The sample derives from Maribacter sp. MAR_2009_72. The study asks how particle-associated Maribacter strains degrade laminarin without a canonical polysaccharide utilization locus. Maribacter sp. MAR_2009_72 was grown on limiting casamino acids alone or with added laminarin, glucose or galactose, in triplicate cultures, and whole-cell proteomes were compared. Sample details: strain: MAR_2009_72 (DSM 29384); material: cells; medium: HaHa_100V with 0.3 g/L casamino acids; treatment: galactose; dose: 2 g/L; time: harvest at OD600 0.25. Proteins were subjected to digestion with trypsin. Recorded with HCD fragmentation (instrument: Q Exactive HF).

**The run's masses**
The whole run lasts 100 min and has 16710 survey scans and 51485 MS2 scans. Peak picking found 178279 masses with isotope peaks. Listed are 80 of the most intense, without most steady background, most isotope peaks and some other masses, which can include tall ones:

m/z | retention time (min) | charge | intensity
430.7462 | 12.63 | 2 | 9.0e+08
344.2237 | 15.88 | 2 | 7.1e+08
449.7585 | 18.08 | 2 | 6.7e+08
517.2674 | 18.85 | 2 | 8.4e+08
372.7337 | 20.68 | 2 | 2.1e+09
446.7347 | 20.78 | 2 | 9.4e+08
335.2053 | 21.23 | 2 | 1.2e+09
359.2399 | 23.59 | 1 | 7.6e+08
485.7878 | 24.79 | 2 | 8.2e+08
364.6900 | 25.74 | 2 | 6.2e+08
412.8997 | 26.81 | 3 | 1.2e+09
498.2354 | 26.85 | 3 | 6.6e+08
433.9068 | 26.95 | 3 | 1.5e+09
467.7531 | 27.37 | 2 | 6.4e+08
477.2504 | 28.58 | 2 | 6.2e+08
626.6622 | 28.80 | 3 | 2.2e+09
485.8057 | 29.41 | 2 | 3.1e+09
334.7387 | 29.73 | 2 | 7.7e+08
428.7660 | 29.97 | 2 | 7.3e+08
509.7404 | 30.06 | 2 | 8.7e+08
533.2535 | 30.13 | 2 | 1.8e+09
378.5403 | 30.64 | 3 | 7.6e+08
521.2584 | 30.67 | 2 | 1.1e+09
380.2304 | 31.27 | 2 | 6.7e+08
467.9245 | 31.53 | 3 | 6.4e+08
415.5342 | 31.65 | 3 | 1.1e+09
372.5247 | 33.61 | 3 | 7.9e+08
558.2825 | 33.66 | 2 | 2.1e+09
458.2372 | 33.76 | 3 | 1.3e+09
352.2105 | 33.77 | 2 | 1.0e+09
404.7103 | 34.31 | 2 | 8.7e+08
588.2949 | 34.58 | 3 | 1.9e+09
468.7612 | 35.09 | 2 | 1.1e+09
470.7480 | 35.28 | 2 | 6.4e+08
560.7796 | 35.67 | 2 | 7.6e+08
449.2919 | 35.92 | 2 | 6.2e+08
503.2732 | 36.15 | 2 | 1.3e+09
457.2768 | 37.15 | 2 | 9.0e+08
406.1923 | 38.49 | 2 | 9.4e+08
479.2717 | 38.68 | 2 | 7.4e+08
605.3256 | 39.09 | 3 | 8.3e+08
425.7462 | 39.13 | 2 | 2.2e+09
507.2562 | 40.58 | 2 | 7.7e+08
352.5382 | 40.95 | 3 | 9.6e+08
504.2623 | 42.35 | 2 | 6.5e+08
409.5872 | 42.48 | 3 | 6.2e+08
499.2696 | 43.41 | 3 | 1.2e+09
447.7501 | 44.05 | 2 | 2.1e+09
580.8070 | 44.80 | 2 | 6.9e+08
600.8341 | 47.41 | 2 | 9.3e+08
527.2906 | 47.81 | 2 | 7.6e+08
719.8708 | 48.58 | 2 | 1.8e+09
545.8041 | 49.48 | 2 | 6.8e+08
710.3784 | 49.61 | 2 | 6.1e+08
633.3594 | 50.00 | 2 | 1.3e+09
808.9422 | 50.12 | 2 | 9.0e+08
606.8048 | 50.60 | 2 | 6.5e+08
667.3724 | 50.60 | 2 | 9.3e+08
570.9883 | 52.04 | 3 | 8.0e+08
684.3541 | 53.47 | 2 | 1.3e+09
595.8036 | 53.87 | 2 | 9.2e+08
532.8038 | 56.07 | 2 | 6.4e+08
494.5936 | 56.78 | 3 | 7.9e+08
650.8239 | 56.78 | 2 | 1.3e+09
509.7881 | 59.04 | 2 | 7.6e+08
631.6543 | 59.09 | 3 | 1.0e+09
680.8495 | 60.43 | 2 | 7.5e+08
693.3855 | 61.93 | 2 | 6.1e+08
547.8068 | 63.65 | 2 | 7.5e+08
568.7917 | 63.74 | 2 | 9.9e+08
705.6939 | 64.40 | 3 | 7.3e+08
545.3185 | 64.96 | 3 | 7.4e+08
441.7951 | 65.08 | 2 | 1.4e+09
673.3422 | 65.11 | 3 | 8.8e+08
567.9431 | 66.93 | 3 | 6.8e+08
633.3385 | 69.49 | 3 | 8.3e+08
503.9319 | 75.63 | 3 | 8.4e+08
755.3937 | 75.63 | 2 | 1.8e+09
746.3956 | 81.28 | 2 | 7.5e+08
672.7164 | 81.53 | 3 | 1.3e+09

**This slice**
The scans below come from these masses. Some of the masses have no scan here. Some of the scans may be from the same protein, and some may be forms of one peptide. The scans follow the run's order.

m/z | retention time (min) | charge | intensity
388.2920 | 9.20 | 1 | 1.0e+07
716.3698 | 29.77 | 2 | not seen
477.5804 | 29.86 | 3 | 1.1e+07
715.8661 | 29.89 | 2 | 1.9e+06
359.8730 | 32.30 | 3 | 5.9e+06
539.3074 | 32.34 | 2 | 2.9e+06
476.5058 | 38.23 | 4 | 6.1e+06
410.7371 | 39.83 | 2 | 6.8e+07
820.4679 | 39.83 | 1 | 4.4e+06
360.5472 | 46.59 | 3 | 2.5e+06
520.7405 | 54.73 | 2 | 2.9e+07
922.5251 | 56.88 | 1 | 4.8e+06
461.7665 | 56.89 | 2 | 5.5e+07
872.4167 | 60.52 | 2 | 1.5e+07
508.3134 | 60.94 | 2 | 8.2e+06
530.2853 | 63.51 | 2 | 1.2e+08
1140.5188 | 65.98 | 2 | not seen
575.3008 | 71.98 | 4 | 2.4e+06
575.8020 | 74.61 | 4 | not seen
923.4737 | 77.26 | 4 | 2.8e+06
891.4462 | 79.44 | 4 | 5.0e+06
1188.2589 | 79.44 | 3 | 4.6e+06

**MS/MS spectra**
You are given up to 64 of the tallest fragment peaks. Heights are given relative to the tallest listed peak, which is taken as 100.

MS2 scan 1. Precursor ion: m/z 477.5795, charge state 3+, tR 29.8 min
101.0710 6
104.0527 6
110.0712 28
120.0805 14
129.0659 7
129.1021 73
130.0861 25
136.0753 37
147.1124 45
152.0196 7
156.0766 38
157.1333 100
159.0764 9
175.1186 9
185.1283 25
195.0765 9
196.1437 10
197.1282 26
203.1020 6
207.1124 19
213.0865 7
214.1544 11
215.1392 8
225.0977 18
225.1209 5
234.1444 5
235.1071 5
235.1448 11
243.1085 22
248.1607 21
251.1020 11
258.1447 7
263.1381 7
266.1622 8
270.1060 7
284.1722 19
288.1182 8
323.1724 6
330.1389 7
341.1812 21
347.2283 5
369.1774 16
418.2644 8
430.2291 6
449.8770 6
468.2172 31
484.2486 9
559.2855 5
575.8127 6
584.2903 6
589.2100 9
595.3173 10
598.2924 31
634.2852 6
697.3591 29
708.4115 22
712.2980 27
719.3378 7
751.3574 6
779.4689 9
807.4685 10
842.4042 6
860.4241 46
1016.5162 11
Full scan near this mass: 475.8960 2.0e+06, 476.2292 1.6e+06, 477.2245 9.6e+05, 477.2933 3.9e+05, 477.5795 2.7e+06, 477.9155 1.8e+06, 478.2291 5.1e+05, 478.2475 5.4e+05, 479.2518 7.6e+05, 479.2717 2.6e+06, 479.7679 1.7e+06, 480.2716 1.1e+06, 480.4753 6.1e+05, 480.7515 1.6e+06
Candidate: ALETGVYVNAEHK, 0.99
From: TonB-dependent Receptor Plug Domain (SAMN05192545_1519, A0ABY0UDL7, Maribacter dokdonensis)
Explained peaks: a2 157.1333 | y1-H2O 129.1021 | y7 860.4241 | y1 147.1124 | imm. Y 136.0753 | y5 598.2924 | y6 697.3591 | imm. H 110.0712 | y1-NH3 130.0861 | b2 185.1283 | y2 284.1722 | y3++ 207.1124 | VY-CO internal 235.1448 | y9 1016.5162 | y4 484.2486 | TG internal 159.0764 | ETG internal 288.1182 | y2-H2O 266.1622 | ETG-H2O internal 270.1060 | TGV internal 258.1447 | VY internal 263.1381 | y7-H2O 842.4042 | y10++ 559.2855

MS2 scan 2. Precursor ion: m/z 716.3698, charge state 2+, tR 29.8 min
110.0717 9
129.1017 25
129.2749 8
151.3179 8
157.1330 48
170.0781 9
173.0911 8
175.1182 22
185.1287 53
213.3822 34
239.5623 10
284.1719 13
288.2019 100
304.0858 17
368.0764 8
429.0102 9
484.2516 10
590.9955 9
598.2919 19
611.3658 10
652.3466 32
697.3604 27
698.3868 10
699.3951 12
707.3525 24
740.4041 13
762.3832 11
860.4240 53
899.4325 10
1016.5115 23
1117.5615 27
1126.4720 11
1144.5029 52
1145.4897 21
Candidate: ALETGVYVNAEHK picked at isotope +1, 0.99
From: TonB-dependent Receptor Plug Domain (SAMN05192545_1519, A0ABY0UDL7, Maribacter dokdonensis)
Explained peaks: b2 185.1287 | y7 860.4240 | a2 157.1330 | y10 1117.5615 | y6 697.3604 | y1-H2O 129.1017 | precursor-NH3++ 707.3525 | y9 1016.5115 | y5 598.2919 | y2 284.1719 | y4 484.2516 | imm. H 110.0717

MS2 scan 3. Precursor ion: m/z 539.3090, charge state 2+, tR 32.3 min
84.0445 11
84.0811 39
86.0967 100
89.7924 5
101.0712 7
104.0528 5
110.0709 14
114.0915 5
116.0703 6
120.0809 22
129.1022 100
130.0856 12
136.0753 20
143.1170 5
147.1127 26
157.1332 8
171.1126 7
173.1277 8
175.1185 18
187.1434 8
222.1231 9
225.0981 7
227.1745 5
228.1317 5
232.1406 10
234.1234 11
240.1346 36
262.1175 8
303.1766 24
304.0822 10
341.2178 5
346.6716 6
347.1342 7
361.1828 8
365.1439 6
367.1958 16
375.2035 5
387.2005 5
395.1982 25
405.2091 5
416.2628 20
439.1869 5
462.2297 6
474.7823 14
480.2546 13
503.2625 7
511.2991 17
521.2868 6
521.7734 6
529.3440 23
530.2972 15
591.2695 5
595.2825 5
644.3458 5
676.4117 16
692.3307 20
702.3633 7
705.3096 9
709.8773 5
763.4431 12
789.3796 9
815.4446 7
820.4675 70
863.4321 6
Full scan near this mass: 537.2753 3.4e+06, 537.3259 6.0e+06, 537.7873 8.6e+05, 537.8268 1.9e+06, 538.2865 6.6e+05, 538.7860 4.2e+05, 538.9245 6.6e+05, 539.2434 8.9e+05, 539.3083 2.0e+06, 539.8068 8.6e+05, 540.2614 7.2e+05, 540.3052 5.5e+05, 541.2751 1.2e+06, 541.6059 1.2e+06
Candidate: EKGSFLIAGR, 0.99
From: TonB-dependent Receptor Plug Domain (SAMN05192545_1519, A0ABY0UDL7, Maribacter dokdonensis)
Explained peaks: imm. L/I 86.0967 | y8 820.4675 | imm. K-NH3 84.0811 | b2-H2O 240.1346 | y3 303.1766 | y5 529.3440 | imm. F 120.0809 | y4 416.2628 | y1 175.1185 | y6 676.4117 | precursor-H2O++ 530.2972 | y9++ 474.7823 | y7 763.4431 | imm. E-H2O 84.0445 | y2 232.1406 | LI internal 227.1745 | GSFL internal 405.2091

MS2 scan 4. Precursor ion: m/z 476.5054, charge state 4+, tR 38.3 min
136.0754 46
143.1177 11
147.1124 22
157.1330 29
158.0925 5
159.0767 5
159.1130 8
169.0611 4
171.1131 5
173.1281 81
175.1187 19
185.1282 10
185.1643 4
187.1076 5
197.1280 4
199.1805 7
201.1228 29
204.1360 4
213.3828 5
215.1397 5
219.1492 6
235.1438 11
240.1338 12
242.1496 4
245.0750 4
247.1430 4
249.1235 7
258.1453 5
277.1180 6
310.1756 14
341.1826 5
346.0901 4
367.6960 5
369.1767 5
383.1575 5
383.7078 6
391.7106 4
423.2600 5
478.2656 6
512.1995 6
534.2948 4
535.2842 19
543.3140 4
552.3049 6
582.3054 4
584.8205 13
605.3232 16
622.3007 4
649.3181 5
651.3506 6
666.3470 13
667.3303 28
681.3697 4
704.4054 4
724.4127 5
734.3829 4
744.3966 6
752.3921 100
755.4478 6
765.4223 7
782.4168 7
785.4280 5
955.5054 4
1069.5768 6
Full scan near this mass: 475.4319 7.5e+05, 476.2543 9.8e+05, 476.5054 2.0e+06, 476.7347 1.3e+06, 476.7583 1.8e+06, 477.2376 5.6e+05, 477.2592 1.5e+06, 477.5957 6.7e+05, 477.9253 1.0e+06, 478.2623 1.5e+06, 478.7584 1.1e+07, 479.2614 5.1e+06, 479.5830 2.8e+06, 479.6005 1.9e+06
Candidate: ALETGVYVNAEHKLTEK picked at isotope +1, 0.99
From: TonB-dependent Receptor Plug Domain (SAMN05192545_1519, A0ABY0UDL7, Maribacter dokdonensis)
Explained peaks: imm. Y 136.0754 | a2 157.1330 | y1 147.1124 | y9++ 535.2842 | y11++ 666.3470 | y10++ 584.8205 | b2 185.1282 | y8++ 478.2656 | y9 1069.5768 | y6 755.4478 | y13++ 744.3966 | y2-H2O 258.1453 | b7 734.3829 | y8 955.5054

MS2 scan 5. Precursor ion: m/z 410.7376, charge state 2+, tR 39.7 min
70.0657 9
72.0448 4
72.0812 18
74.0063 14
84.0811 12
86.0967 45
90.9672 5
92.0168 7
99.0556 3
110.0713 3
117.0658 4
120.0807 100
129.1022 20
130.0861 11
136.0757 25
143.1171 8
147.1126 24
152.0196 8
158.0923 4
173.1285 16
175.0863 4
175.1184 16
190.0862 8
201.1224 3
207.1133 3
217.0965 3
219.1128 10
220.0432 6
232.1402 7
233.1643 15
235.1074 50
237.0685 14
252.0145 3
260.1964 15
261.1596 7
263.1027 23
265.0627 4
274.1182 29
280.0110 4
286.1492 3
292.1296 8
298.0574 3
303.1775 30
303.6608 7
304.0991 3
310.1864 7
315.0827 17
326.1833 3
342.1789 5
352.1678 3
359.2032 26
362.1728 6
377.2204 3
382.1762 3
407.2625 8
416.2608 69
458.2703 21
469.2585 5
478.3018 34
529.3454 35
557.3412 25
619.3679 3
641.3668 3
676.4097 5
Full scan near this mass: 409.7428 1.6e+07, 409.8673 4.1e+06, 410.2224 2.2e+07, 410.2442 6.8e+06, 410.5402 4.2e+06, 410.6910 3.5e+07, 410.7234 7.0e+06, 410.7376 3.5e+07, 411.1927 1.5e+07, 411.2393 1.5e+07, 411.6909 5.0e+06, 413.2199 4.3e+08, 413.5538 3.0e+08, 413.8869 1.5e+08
Compared with scan 3, this peptide measures about 257.14 Da lighter. Shared peaks include that scan's y1, y2, y3, y4, y5 and y6.
Candidate: GSFLIAGR, 0.98
From: TonB-dependent Receptor Plug Domain (SAMN05192545_1519, A0ABY0UDL7, Maribacter dokdonensis)
Explained peaks: imm. F 120.0807 | y4 416.2608 | imm. L/I 86.0967 | y5 529.3454 | y3 303.1775 | b3-H2O 274.1182 | y1 175.1184 | b3 292.1296 | y2 232.1402 | y6 676.4097 | y1-NH3 158.0923 | a2 117.0658 | y3-NH3 286.1492

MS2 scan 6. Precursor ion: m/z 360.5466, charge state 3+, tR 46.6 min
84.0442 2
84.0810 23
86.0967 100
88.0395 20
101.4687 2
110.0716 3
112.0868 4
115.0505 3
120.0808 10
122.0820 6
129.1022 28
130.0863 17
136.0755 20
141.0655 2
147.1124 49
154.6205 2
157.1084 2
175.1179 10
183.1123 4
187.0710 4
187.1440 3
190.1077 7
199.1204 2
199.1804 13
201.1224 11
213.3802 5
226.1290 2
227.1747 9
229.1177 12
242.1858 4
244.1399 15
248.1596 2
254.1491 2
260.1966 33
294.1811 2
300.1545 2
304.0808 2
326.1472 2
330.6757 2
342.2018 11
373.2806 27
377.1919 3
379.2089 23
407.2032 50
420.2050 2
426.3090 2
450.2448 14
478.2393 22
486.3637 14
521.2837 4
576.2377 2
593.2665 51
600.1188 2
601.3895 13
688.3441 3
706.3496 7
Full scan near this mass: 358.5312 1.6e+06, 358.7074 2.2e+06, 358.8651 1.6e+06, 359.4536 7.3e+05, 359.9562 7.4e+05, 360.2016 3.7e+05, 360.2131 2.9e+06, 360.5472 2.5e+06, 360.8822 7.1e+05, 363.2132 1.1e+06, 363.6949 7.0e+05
Candidate: RSYADLLLK picked at isotope +1, 0.99
From: TonB-dependent Receptor Plug Domain (SAMN05192545_1519, A0ABY0UDL7, Maribacter dokdonensis)
Explained peaks: imm. L/I 86.0967 | b5 593.2665 | b3 407.2032 | y1 147.1124 | y2 260.1966 | y1-H2O 129.1022 | y3 373.2806 | imm. K-NH3 84.0810 | a3 379.2089 | b4 478.2393 | imm. D 88.0395 | imm. Y 136.0755 | y1-NH3 130.0863 | b2 244.1399 | a4 450.2448 | y4 486.3637 | y5 601.3895 | LL-CO internal 199.1804 | DL internal 229.1177 | DLL internal 342.2018 | DL-CO internal 201.1224 | LL internal 227.1747 | b6 706.3496 | y2-H2O 242.1858 | AD internal 187.0710 | imm. R-NH3 112.0868 | y3++ 187.1440 | b6-H2O 688.3441 | ADL internal 300.1545 | b5-NH3 576.2377 | b2-H2O 226.1290

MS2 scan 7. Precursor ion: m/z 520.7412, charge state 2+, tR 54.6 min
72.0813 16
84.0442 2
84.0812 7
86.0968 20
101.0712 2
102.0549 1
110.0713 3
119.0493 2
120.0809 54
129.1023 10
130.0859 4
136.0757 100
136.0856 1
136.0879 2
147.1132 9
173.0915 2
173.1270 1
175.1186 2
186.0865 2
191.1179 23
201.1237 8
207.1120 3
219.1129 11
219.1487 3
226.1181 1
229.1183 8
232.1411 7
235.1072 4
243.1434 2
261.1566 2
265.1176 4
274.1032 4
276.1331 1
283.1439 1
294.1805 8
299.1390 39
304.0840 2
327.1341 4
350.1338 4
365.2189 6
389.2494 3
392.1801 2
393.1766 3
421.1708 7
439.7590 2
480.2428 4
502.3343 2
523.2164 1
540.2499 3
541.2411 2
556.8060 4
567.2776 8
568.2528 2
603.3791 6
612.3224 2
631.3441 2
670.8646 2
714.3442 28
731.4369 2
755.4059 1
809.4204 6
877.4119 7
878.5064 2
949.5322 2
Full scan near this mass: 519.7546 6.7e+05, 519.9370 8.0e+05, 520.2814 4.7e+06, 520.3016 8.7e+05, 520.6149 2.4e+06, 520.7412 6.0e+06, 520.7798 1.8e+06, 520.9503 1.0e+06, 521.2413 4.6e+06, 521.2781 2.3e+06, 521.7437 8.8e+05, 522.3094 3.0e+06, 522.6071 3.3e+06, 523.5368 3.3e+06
Candidate: YYFSDAFK, 0.99
From: TonB-dependent Receptor Plug Domain (SAMN05192545_1519, A0ABY0UDL7, Maribacter dokdonensis)
Explained peaks: imm. Y 136.0757 | imm. F 120.0809 | a2 299.1390 | y6 714.3442 | AF-CO internal 191.1179 | AF internal 219.1129 | y1-H2O 129.1023 | y1 147.1132 | y2 294.1805 | y5 567.2776 | FSDA internal 421.1708 | y7 877.4119 | imm. K-NH3 84.0812 | y3 365.2189 | y1-NH3 130.0859 | FSD internal 350.1338 | y4 480.2428 | b2 327.1341 | SDA internal 274.1032 | FS internal 235.1072 | FS-CO internal 207.1120

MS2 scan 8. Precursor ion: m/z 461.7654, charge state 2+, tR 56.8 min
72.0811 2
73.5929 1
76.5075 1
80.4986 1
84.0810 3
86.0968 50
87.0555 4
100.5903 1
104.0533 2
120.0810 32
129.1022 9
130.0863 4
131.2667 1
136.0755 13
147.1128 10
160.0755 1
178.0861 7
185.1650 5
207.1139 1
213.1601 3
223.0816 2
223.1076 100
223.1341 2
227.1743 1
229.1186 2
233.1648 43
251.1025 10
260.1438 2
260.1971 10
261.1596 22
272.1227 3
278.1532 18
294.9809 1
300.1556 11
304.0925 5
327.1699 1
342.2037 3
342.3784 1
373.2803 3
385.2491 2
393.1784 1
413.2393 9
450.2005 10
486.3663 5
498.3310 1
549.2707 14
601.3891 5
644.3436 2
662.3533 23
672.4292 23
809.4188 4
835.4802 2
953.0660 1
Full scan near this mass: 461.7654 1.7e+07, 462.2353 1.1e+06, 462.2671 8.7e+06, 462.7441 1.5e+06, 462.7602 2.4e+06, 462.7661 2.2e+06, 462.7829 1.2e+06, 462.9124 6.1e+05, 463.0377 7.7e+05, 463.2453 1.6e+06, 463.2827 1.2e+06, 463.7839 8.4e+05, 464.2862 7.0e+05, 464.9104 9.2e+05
Candidate: SYADLLLK, 0.99
From: TonB-dependent Receptor Plug Domain (SAMN05192545_1519, A0ABY0UDL7, Maribacter dokdonensis)
Explained peaks: a2 223.1076 | imm. L/I 86.0968 | y6 672.4292 | imm. Y 136.0755 | ADL internal 300.1556 | b2 251.1025 | y1 147.1128 | y2 260.1971 | ADLL internal 413.2393 | y1-H2O 129.1022 | y4 486.3663 | y5 601.3891 | y1-NH3 130.0863 | y3 373.2803 | DLL internal 342.2037 | imm. K-NH3 84.0810 | DL internal 229.1186 | LL internal 227.1743

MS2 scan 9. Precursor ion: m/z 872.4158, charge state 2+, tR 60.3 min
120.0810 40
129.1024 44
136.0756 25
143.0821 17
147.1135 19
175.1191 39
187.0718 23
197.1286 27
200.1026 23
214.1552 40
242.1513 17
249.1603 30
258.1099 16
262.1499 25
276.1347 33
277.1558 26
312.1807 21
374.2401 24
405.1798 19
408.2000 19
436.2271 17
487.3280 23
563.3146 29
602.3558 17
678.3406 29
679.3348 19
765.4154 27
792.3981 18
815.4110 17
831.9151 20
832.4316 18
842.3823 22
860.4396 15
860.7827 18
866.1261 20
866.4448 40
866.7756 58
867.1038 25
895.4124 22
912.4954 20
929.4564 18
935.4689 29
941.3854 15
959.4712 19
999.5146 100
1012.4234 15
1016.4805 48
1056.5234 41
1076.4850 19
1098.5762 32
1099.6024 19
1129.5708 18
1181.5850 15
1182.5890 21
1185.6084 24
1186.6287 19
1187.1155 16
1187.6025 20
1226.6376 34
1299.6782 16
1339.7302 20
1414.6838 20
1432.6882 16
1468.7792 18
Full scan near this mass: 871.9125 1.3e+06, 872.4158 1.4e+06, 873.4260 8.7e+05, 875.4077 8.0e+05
Candidate: AAGEDNSVSFYDLNLK picked at isotope +1, 0.99
From: TonB-dependent Receptor Plug Domain (SAMN05192545_1519, A0ABY0UDL7, Maribacter dokdonensis)
Explained peaks: y8 999.5146 | y1-H2O 129.1024 | imm. F 120.0810 | y9 1098.5762 | y6 765.4154 | imm. Y 136.0756 | y10 1185.6084 | y3 374.2401 | y4 487.3280 | b3 200.1026 | y7 912.4954 | y12 1414.6838 | y1 147.1135 | y5 602.3558 | b2 143.0821 | AGE internal 258.1099 | y11 1299.6782

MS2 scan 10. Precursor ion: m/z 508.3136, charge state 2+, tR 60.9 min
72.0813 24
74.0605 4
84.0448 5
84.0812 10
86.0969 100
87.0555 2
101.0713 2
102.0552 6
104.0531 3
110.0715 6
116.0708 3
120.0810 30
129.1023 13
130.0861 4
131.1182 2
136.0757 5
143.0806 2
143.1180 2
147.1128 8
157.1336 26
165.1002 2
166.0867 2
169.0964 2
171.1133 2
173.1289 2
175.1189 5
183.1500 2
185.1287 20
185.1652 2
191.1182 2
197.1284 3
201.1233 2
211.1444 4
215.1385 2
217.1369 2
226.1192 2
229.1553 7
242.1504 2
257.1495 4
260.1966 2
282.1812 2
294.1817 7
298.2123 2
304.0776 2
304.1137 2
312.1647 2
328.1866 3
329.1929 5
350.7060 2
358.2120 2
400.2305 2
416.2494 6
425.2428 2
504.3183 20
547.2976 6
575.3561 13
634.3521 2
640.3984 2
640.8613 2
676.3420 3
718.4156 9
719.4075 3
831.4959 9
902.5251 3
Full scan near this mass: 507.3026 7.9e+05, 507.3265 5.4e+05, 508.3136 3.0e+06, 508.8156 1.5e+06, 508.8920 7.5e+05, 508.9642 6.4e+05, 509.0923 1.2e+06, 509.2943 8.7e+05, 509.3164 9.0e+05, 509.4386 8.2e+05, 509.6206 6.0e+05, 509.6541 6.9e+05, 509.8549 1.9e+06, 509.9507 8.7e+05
Candidate: LALE[Methyl]APLFK, 0.90
From: TonB-dependent Receptor Plug Domain (SAMN05192545_1519, A0ABY0UDL7, Maribacter dokdonensis)
Explained peaks: imm. L/I 86.0969 | imm. F 120.0810 | a2 157.1336 | b2 185.1287 | y4 504.3183 | y1-H2O 129.1023 | y5 575.3561 | imm. K-NH3 84.0812 | y7 831.4959 | y6 718.4156 | y1 147.1128 | y2 294.1817 | LE[Methyl]-CO internal 229.1553 | y7++ 416.2494 | y1-NH3 130.0861 | LE[Methyl] internal 257.1495 | PL internal 211.1444 | ALE[Methyl] internal 328.1866 | b3 298.2123 | APL internal 282.1812 | PL-CO internal 183.1500 | AP internal 169.0964 | PLF internal 358.2120 | y6-H2O++ 350.7060 | LE[Methyl]AP internal 425.2428

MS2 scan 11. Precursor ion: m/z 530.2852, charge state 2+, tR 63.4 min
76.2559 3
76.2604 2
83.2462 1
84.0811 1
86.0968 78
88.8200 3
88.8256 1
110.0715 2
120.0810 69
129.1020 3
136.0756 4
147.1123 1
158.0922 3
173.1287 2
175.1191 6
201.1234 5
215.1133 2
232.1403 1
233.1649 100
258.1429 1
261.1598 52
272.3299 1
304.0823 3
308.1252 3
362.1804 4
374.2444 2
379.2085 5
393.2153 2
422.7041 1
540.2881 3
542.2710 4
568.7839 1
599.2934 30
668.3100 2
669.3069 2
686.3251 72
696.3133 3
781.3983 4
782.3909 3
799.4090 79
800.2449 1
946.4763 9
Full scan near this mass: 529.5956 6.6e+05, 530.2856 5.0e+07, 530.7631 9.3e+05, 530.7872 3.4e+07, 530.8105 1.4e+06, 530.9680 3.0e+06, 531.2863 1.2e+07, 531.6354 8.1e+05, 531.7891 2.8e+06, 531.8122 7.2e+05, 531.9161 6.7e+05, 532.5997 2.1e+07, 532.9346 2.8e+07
Candidate: LFLSGYFGR, 0.70; or IFLSGYFGR, 0.25
From: TonB-dependent Receptor Plug Domain (SAMN05192545_1519, A0ABY0UDL7, Maribacter dokdonensis)
Explained peaks (best match): a2 233.1649 | y7 799.4090 | imm. L/I 86.0968 | y6 686.3251 | imm. F 120.0810 | b2 261.1598 | y5 599.2934 | y8 946.4763 | y1 175.1191 | LS internal 201.1234 | y3 379.2085 | imm. Y 136.0756 | y3-NH3 362.1804 | y4 542.2710 | y7-H2O 781.3983 | SGY internal 308.1252 | y1-NH3 158.0922 | LS-CO internal 173.1287 | b3 374.2444 | y6-H2O 668.3100 | y2-NH3 215.1133 | y2 232.1403 | LSG internal 258.1429

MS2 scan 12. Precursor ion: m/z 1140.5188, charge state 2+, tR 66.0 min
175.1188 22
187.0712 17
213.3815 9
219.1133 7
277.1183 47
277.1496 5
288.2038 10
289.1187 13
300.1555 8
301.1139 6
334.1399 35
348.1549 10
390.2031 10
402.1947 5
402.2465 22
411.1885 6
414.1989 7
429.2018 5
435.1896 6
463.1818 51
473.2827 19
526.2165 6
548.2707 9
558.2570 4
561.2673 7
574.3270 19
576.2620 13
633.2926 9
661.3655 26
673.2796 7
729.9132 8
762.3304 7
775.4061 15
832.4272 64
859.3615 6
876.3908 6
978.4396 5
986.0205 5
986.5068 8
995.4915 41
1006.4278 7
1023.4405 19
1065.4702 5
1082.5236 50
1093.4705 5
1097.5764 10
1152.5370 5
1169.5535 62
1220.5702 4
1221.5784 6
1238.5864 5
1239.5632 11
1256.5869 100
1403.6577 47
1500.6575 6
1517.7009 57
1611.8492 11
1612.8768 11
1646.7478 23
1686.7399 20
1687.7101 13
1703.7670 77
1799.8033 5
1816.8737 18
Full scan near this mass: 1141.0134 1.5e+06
Candidate: DAFELGENFSSSYGNSTANLR picked at isotope +1, 0.99
From: TonB-dependent Receptor Plug Domain (SAMN05192545_1519, A0ABY0UDL7, Maribacter dokdonensis)
Explained peaks: y12 1256.5869 | y16 1703.7670 | y8 832.4272 | y11 1169.5535 | y14 1517.7009 | b4 463.1818 | y10 1082.5236 | y13 1403.6577 | FE internal 277.1183 | y9 995.4915 | b3 334.1399 | y6 661.3655 | y15 1646.7478 | y3 402.2465 | y1 175.1188 | y16-NH3 1686.7399 | y5 574.3270 | b9 1023.4405 | y4 473.2827 | b2 187.0712 | y7 775.4061 | b5 576.2620 | y12-NH3 1239.5632 | y2 288.2038 | FEL internal 390.2031 | AFE internal 348.1549 | b6 633.2926 | a5 548.2707 | ELG internal 300.1555 | AF internal 219.1133 | LGEN internal 414.1989 | b7 762.3304 | GEN internal 301.1139 | a4 435.1896 | y12-H2O 1238.5864 | y11-NH3 1152.5370 | y17-NH3 1799.8033 | b5-H2O 558.2570

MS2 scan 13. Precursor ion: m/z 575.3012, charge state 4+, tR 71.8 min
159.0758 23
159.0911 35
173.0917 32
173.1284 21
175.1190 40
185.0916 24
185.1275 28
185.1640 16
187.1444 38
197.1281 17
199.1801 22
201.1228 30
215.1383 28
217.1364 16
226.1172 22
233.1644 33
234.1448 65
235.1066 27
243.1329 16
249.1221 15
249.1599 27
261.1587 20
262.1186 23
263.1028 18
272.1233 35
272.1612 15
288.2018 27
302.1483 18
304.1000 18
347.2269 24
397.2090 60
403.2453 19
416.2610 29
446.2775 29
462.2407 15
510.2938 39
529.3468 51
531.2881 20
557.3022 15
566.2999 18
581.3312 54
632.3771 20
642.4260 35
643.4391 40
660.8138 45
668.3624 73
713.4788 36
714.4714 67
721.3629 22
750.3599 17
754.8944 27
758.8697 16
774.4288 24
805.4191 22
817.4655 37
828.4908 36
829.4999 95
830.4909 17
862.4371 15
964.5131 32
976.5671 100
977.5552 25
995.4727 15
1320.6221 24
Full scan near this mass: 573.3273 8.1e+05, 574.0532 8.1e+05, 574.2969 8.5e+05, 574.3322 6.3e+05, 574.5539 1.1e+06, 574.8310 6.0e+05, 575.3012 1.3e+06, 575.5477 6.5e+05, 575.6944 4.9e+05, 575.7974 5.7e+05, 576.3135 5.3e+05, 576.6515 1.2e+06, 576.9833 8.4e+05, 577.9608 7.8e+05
Candidate: WNHIFNDKLFSNLSAIYSK picked at isotope +1, 0.90
From: TonB-dependent Receptor Plug Domain (SAMN05192545_1519, A0ABY0UDL7, Maribacter dokdonensis)
Explained peaks: y6 668.3624 | y2 234.1448 | y3 397.2090 | y5 581.3312 | y4 510.2938 | imm. W 159.0911 | y9-H2O 964.5131 | b12-NH3++ 750.3599 | b12++ 758.8697

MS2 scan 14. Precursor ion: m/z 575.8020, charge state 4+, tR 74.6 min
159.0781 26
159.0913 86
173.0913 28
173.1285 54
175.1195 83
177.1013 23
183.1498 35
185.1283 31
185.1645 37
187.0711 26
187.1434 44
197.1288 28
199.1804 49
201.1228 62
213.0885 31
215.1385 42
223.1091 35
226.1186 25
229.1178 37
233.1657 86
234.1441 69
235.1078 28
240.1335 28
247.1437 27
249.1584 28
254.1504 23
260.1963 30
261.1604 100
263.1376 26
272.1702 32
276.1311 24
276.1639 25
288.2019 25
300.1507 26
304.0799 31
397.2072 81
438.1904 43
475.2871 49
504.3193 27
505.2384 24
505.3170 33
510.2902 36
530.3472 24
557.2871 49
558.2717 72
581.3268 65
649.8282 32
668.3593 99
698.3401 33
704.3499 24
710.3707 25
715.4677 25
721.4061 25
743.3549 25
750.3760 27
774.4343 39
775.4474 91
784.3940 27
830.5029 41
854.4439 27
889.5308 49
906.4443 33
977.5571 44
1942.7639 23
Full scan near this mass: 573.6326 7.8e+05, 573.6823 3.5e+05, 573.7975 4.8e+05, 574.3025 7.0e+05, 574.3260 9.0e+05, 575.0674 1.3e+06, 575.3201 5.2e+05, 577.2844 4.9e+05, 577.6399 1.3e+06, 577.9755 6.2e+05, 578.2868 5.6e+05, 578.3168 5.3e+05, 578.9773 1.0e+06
Candidate: WNHIFNDKLFSNLSAIYSK picked at isotope +3, 0.90
From: TonB-dependent Receptor Plug Domain (SAMN05192545_1519, A0ABY0UDL7, Maribacter dokdonensis)
Explained peaks: y6 668.3593 | imm. W 159.0913 | y3 397.2072 | y2 234.1441 | y5 581.3268 | b3 438.1904 | y4 510.2902 | b5 698.3401 | FNDK internal 505.2384

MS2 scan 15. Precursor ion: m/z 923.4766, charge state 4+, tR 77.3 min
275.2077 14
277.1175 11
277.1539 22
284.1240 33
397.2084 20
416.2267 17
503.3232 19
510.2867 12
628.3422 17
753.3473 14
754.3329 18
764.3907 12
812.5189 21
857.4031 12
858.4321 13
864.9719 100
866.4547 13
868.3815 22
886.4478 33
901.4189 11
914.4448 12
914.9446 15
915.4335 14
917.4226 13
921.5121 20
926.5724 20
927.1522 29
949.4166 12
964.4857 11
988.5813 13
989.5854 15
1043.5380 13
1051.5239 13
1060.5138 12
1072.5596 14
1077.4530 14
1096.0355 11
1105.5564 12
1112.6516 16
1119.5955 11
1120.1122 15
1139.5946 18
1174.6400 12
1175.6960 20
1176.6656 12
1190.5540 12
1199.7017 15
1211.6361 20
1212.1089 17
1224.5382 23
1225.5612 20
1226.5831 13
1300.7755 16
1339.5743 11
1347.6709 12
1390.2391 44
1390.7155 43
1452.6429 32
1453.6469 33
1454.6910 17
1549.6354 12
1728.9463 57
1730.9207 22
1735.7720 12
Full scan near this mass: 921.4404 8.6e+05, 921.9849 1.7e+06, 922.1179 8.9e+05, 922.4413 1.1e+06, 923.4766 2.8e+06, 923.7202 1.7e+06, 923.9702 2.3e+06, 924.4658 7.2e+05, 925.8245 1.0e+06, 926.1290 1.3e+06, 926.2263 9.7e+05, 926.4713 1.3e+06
Candidate: LDFGASGIHYEFDPGEIIPTTETSSVNPLVLDKK picked at isotope +1, 0.90
From: TonB-dependent Receptor Plug Domain (SAMN05192545_1519, A0ABY0UDL7, Maribacter dokdonensis)
Explained peaks: y16++ 864.9719 | y16 1728.9463 | PGE internal 284.1240 | b13 M+1 1453.6469 | b13 1452.6429 | b16++ 868.3815 | y7 812.5189 | y8 926.5724 | y17++ 921.5121 | PGEI internal 397.2084 | y4 503.3232 | y10 1112.6516 | y11 1199.7017 | y2 275.2077 | b16 1735.7720 | y31+++ 1105.5564 | b11 1190.5540 | y21++ 1119.5955

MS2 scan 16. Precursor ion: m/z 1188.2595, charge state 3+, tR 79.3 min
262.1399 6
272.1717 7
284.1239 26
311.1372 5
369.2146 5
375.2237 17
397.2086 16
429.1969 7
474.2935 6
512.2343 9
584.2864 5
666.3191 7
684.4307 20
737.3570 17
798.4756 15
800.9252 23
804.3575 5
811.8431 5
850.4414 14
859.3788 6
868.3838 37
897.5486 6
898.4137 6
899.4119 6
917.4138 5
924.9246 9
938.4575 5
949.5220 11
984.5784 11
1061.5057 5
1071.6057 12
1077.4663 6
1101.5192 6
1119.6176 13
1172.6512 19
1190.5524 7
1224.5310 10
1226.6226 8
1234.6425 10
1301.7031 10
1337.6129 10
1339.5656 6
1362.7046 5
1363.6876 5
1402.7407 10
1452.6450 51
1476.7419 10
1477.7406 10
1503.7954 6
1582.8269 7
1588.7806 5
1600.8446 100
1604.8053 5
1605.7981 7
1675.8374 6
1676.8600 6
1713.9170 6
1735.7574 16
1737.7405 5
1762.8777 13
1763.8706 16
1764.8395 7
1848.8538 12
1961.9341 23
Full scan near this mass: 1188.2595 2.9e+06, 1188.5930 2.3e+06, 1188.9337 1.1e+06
Candidate: LDFGASGIHYEFDPGEIIPTTETSSVNPLVLDK picked at isotope +1, 0.99
From: TonB-dependent Receptor Plug Domain (SAMN05192545_1519, A0ABY0UDL7, Maribacter dokdonensis)
Explained peaks: y15 1600.8446 | b13 1452.6450 | b16++ 868.3838 | PGE internal 284.1239 | y15++ 800.9252 | b18 1961.9341 | y6 684.4307 | y11 1172.6512 | y3 375.2237 | b16 1735.7574 | PGEI internal 397.2086 | y7 798.4756 | y10 1071.6057 | b17 1848.8538 | y9 984.5784 | y12 1301.7031 | y13 1402.7407 | y27-NH3++ 1477.7406 | b12 1337.6129 | b17++ 924.9246 | b11 1190.5524 | y15-H2O 1582.8269 | PTTE internal 429.1969 | y8 897.5486 | b16-H2O++ 859.3788 | y16 1713.9170 | y2 262.1399 | y4 474.2935 | y14 1503.7954 | b10 1061.5057

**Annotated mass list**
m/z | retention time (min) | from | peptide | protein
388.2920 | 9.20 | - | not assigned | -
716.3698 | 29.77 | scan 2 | ALETGVYVNAEHK picked at isotope +1 | TonB-dependent Receptor Plug Domain (A0ABY0UDL7)
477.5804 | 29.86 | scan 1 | ALETGVYVNAEHK | TonB-dependent Receptor Plug Domain (A0ABY0UDL7)
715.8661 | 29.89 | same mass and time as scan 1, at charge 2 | ALETGVYVNAEHK | TonB-dependent Receptor Plug Domain (A0ABY0UDL7)
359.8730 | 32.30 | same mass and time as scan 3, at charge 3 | EKGSFLIAGR | TonB-dependent Receptor Plug Domain (A0ABY0UDL7)
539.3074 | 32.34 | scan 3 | EKGSFLIAGR | TonB-dependent Receptor Plug Domain (A0ABY0UDL7)
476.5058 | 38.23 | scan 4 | ALETGVYVNAEHKLTEK picked at isotope +1 | TonB-dependent Receptor Plug Domain (A0ABY0UDL7)
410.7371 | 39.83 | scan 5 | GSFLIAGR | TonB-dependent Receptor Plug Domain (A0ABY0UDL7)
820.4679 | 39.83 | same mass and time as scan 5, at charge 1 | GSFLIAGR | TonB-dependent Receptor Plug Domain (A0ABY0UDL7)
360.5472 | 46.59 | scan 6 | RSYADLLLK picked at isotope +1 | TonB-dependent Receptor Plug Domain (A0ABY0UDL7)
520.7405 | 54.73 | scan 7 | YYFSDAFK | TonB-dependent Receptor Plug Domain (A0ABY0UDL7)
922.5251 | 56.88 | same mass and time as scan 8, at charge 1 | SYADLLLK | TonB-dependent Receptor Plug Domain (A0ABY0UDL7)
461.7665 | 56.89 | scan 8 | SYADLLLK | TonB-dependent Receptor Plug Domain (A0ABY0UDL7)
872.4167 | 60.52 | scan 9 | AAGEDNSVSFYDLNLK picked at isotope +1 | TonB-dependent Receptor Plug Domain (A0ABY0UDL7)
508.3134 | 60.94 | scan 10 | LALE[Methyl]APLFK | TonB-dependent Receptor Plug Domain (A0ABY0UDL7)
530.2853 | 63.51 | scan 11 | LFLSGYFGR (I or L uncertain) | TonB-dependent Receptor Plug Domain (A0ABY0UDL7)
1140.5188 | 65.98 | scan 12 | DAFELGENFSSSYGNSTANLR picked at isotope +1 | TonB-dependent Receptor Plug Domain (A0ABY0UDL7)
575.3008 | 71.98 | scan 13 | WNHIFNDKLFSNLSAIYSK picked at isotope +1 | TonB-dependent Receptor Plug Domain (A0ABY0UDL7)
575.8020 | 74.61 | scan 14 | WNHIFNDKLFSNLSAIYSK picked at isotope +3 | TonB-dependent Receptor Plug Domain (A0ABY0UDL7)
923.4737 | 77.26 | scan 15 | LDFGASGIHYEFDPGEIIPTTETSSVNPLVLDKK picked at isotope +1 | TonB-dependent Receptor Plug Domain (A0ABY0UDL7)
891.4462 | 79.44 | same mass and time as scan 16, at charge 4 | LDFGASGIHYEFDPGEIIPTTETSSVNPLVLDK picked at isotope +1 | TonB-dependent Receptor Plug Domain (A0ABY0UDL7)
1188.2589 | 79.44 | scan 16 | LDFGASGIHYEFDPGEIIPTTETSSVNPLVLDK picked at isotope +1 | TonB-dependent Receptor Plug Domain (A0ABY0UDL7)

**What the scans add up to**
- Scans 1, 2, 3, 4, 5, 6, 7, 8, 9, 10, 11, 12, 13, 14, 15 and 16: 14 peptides of TonB-dependent Receptor Plug Domain (SAMN05192545_1519, A0ABY0UDL7, Maribacter dokdonensis). These scans cover residues 262-305, 316-364, 393-434 and 436-452 of its 802 residues.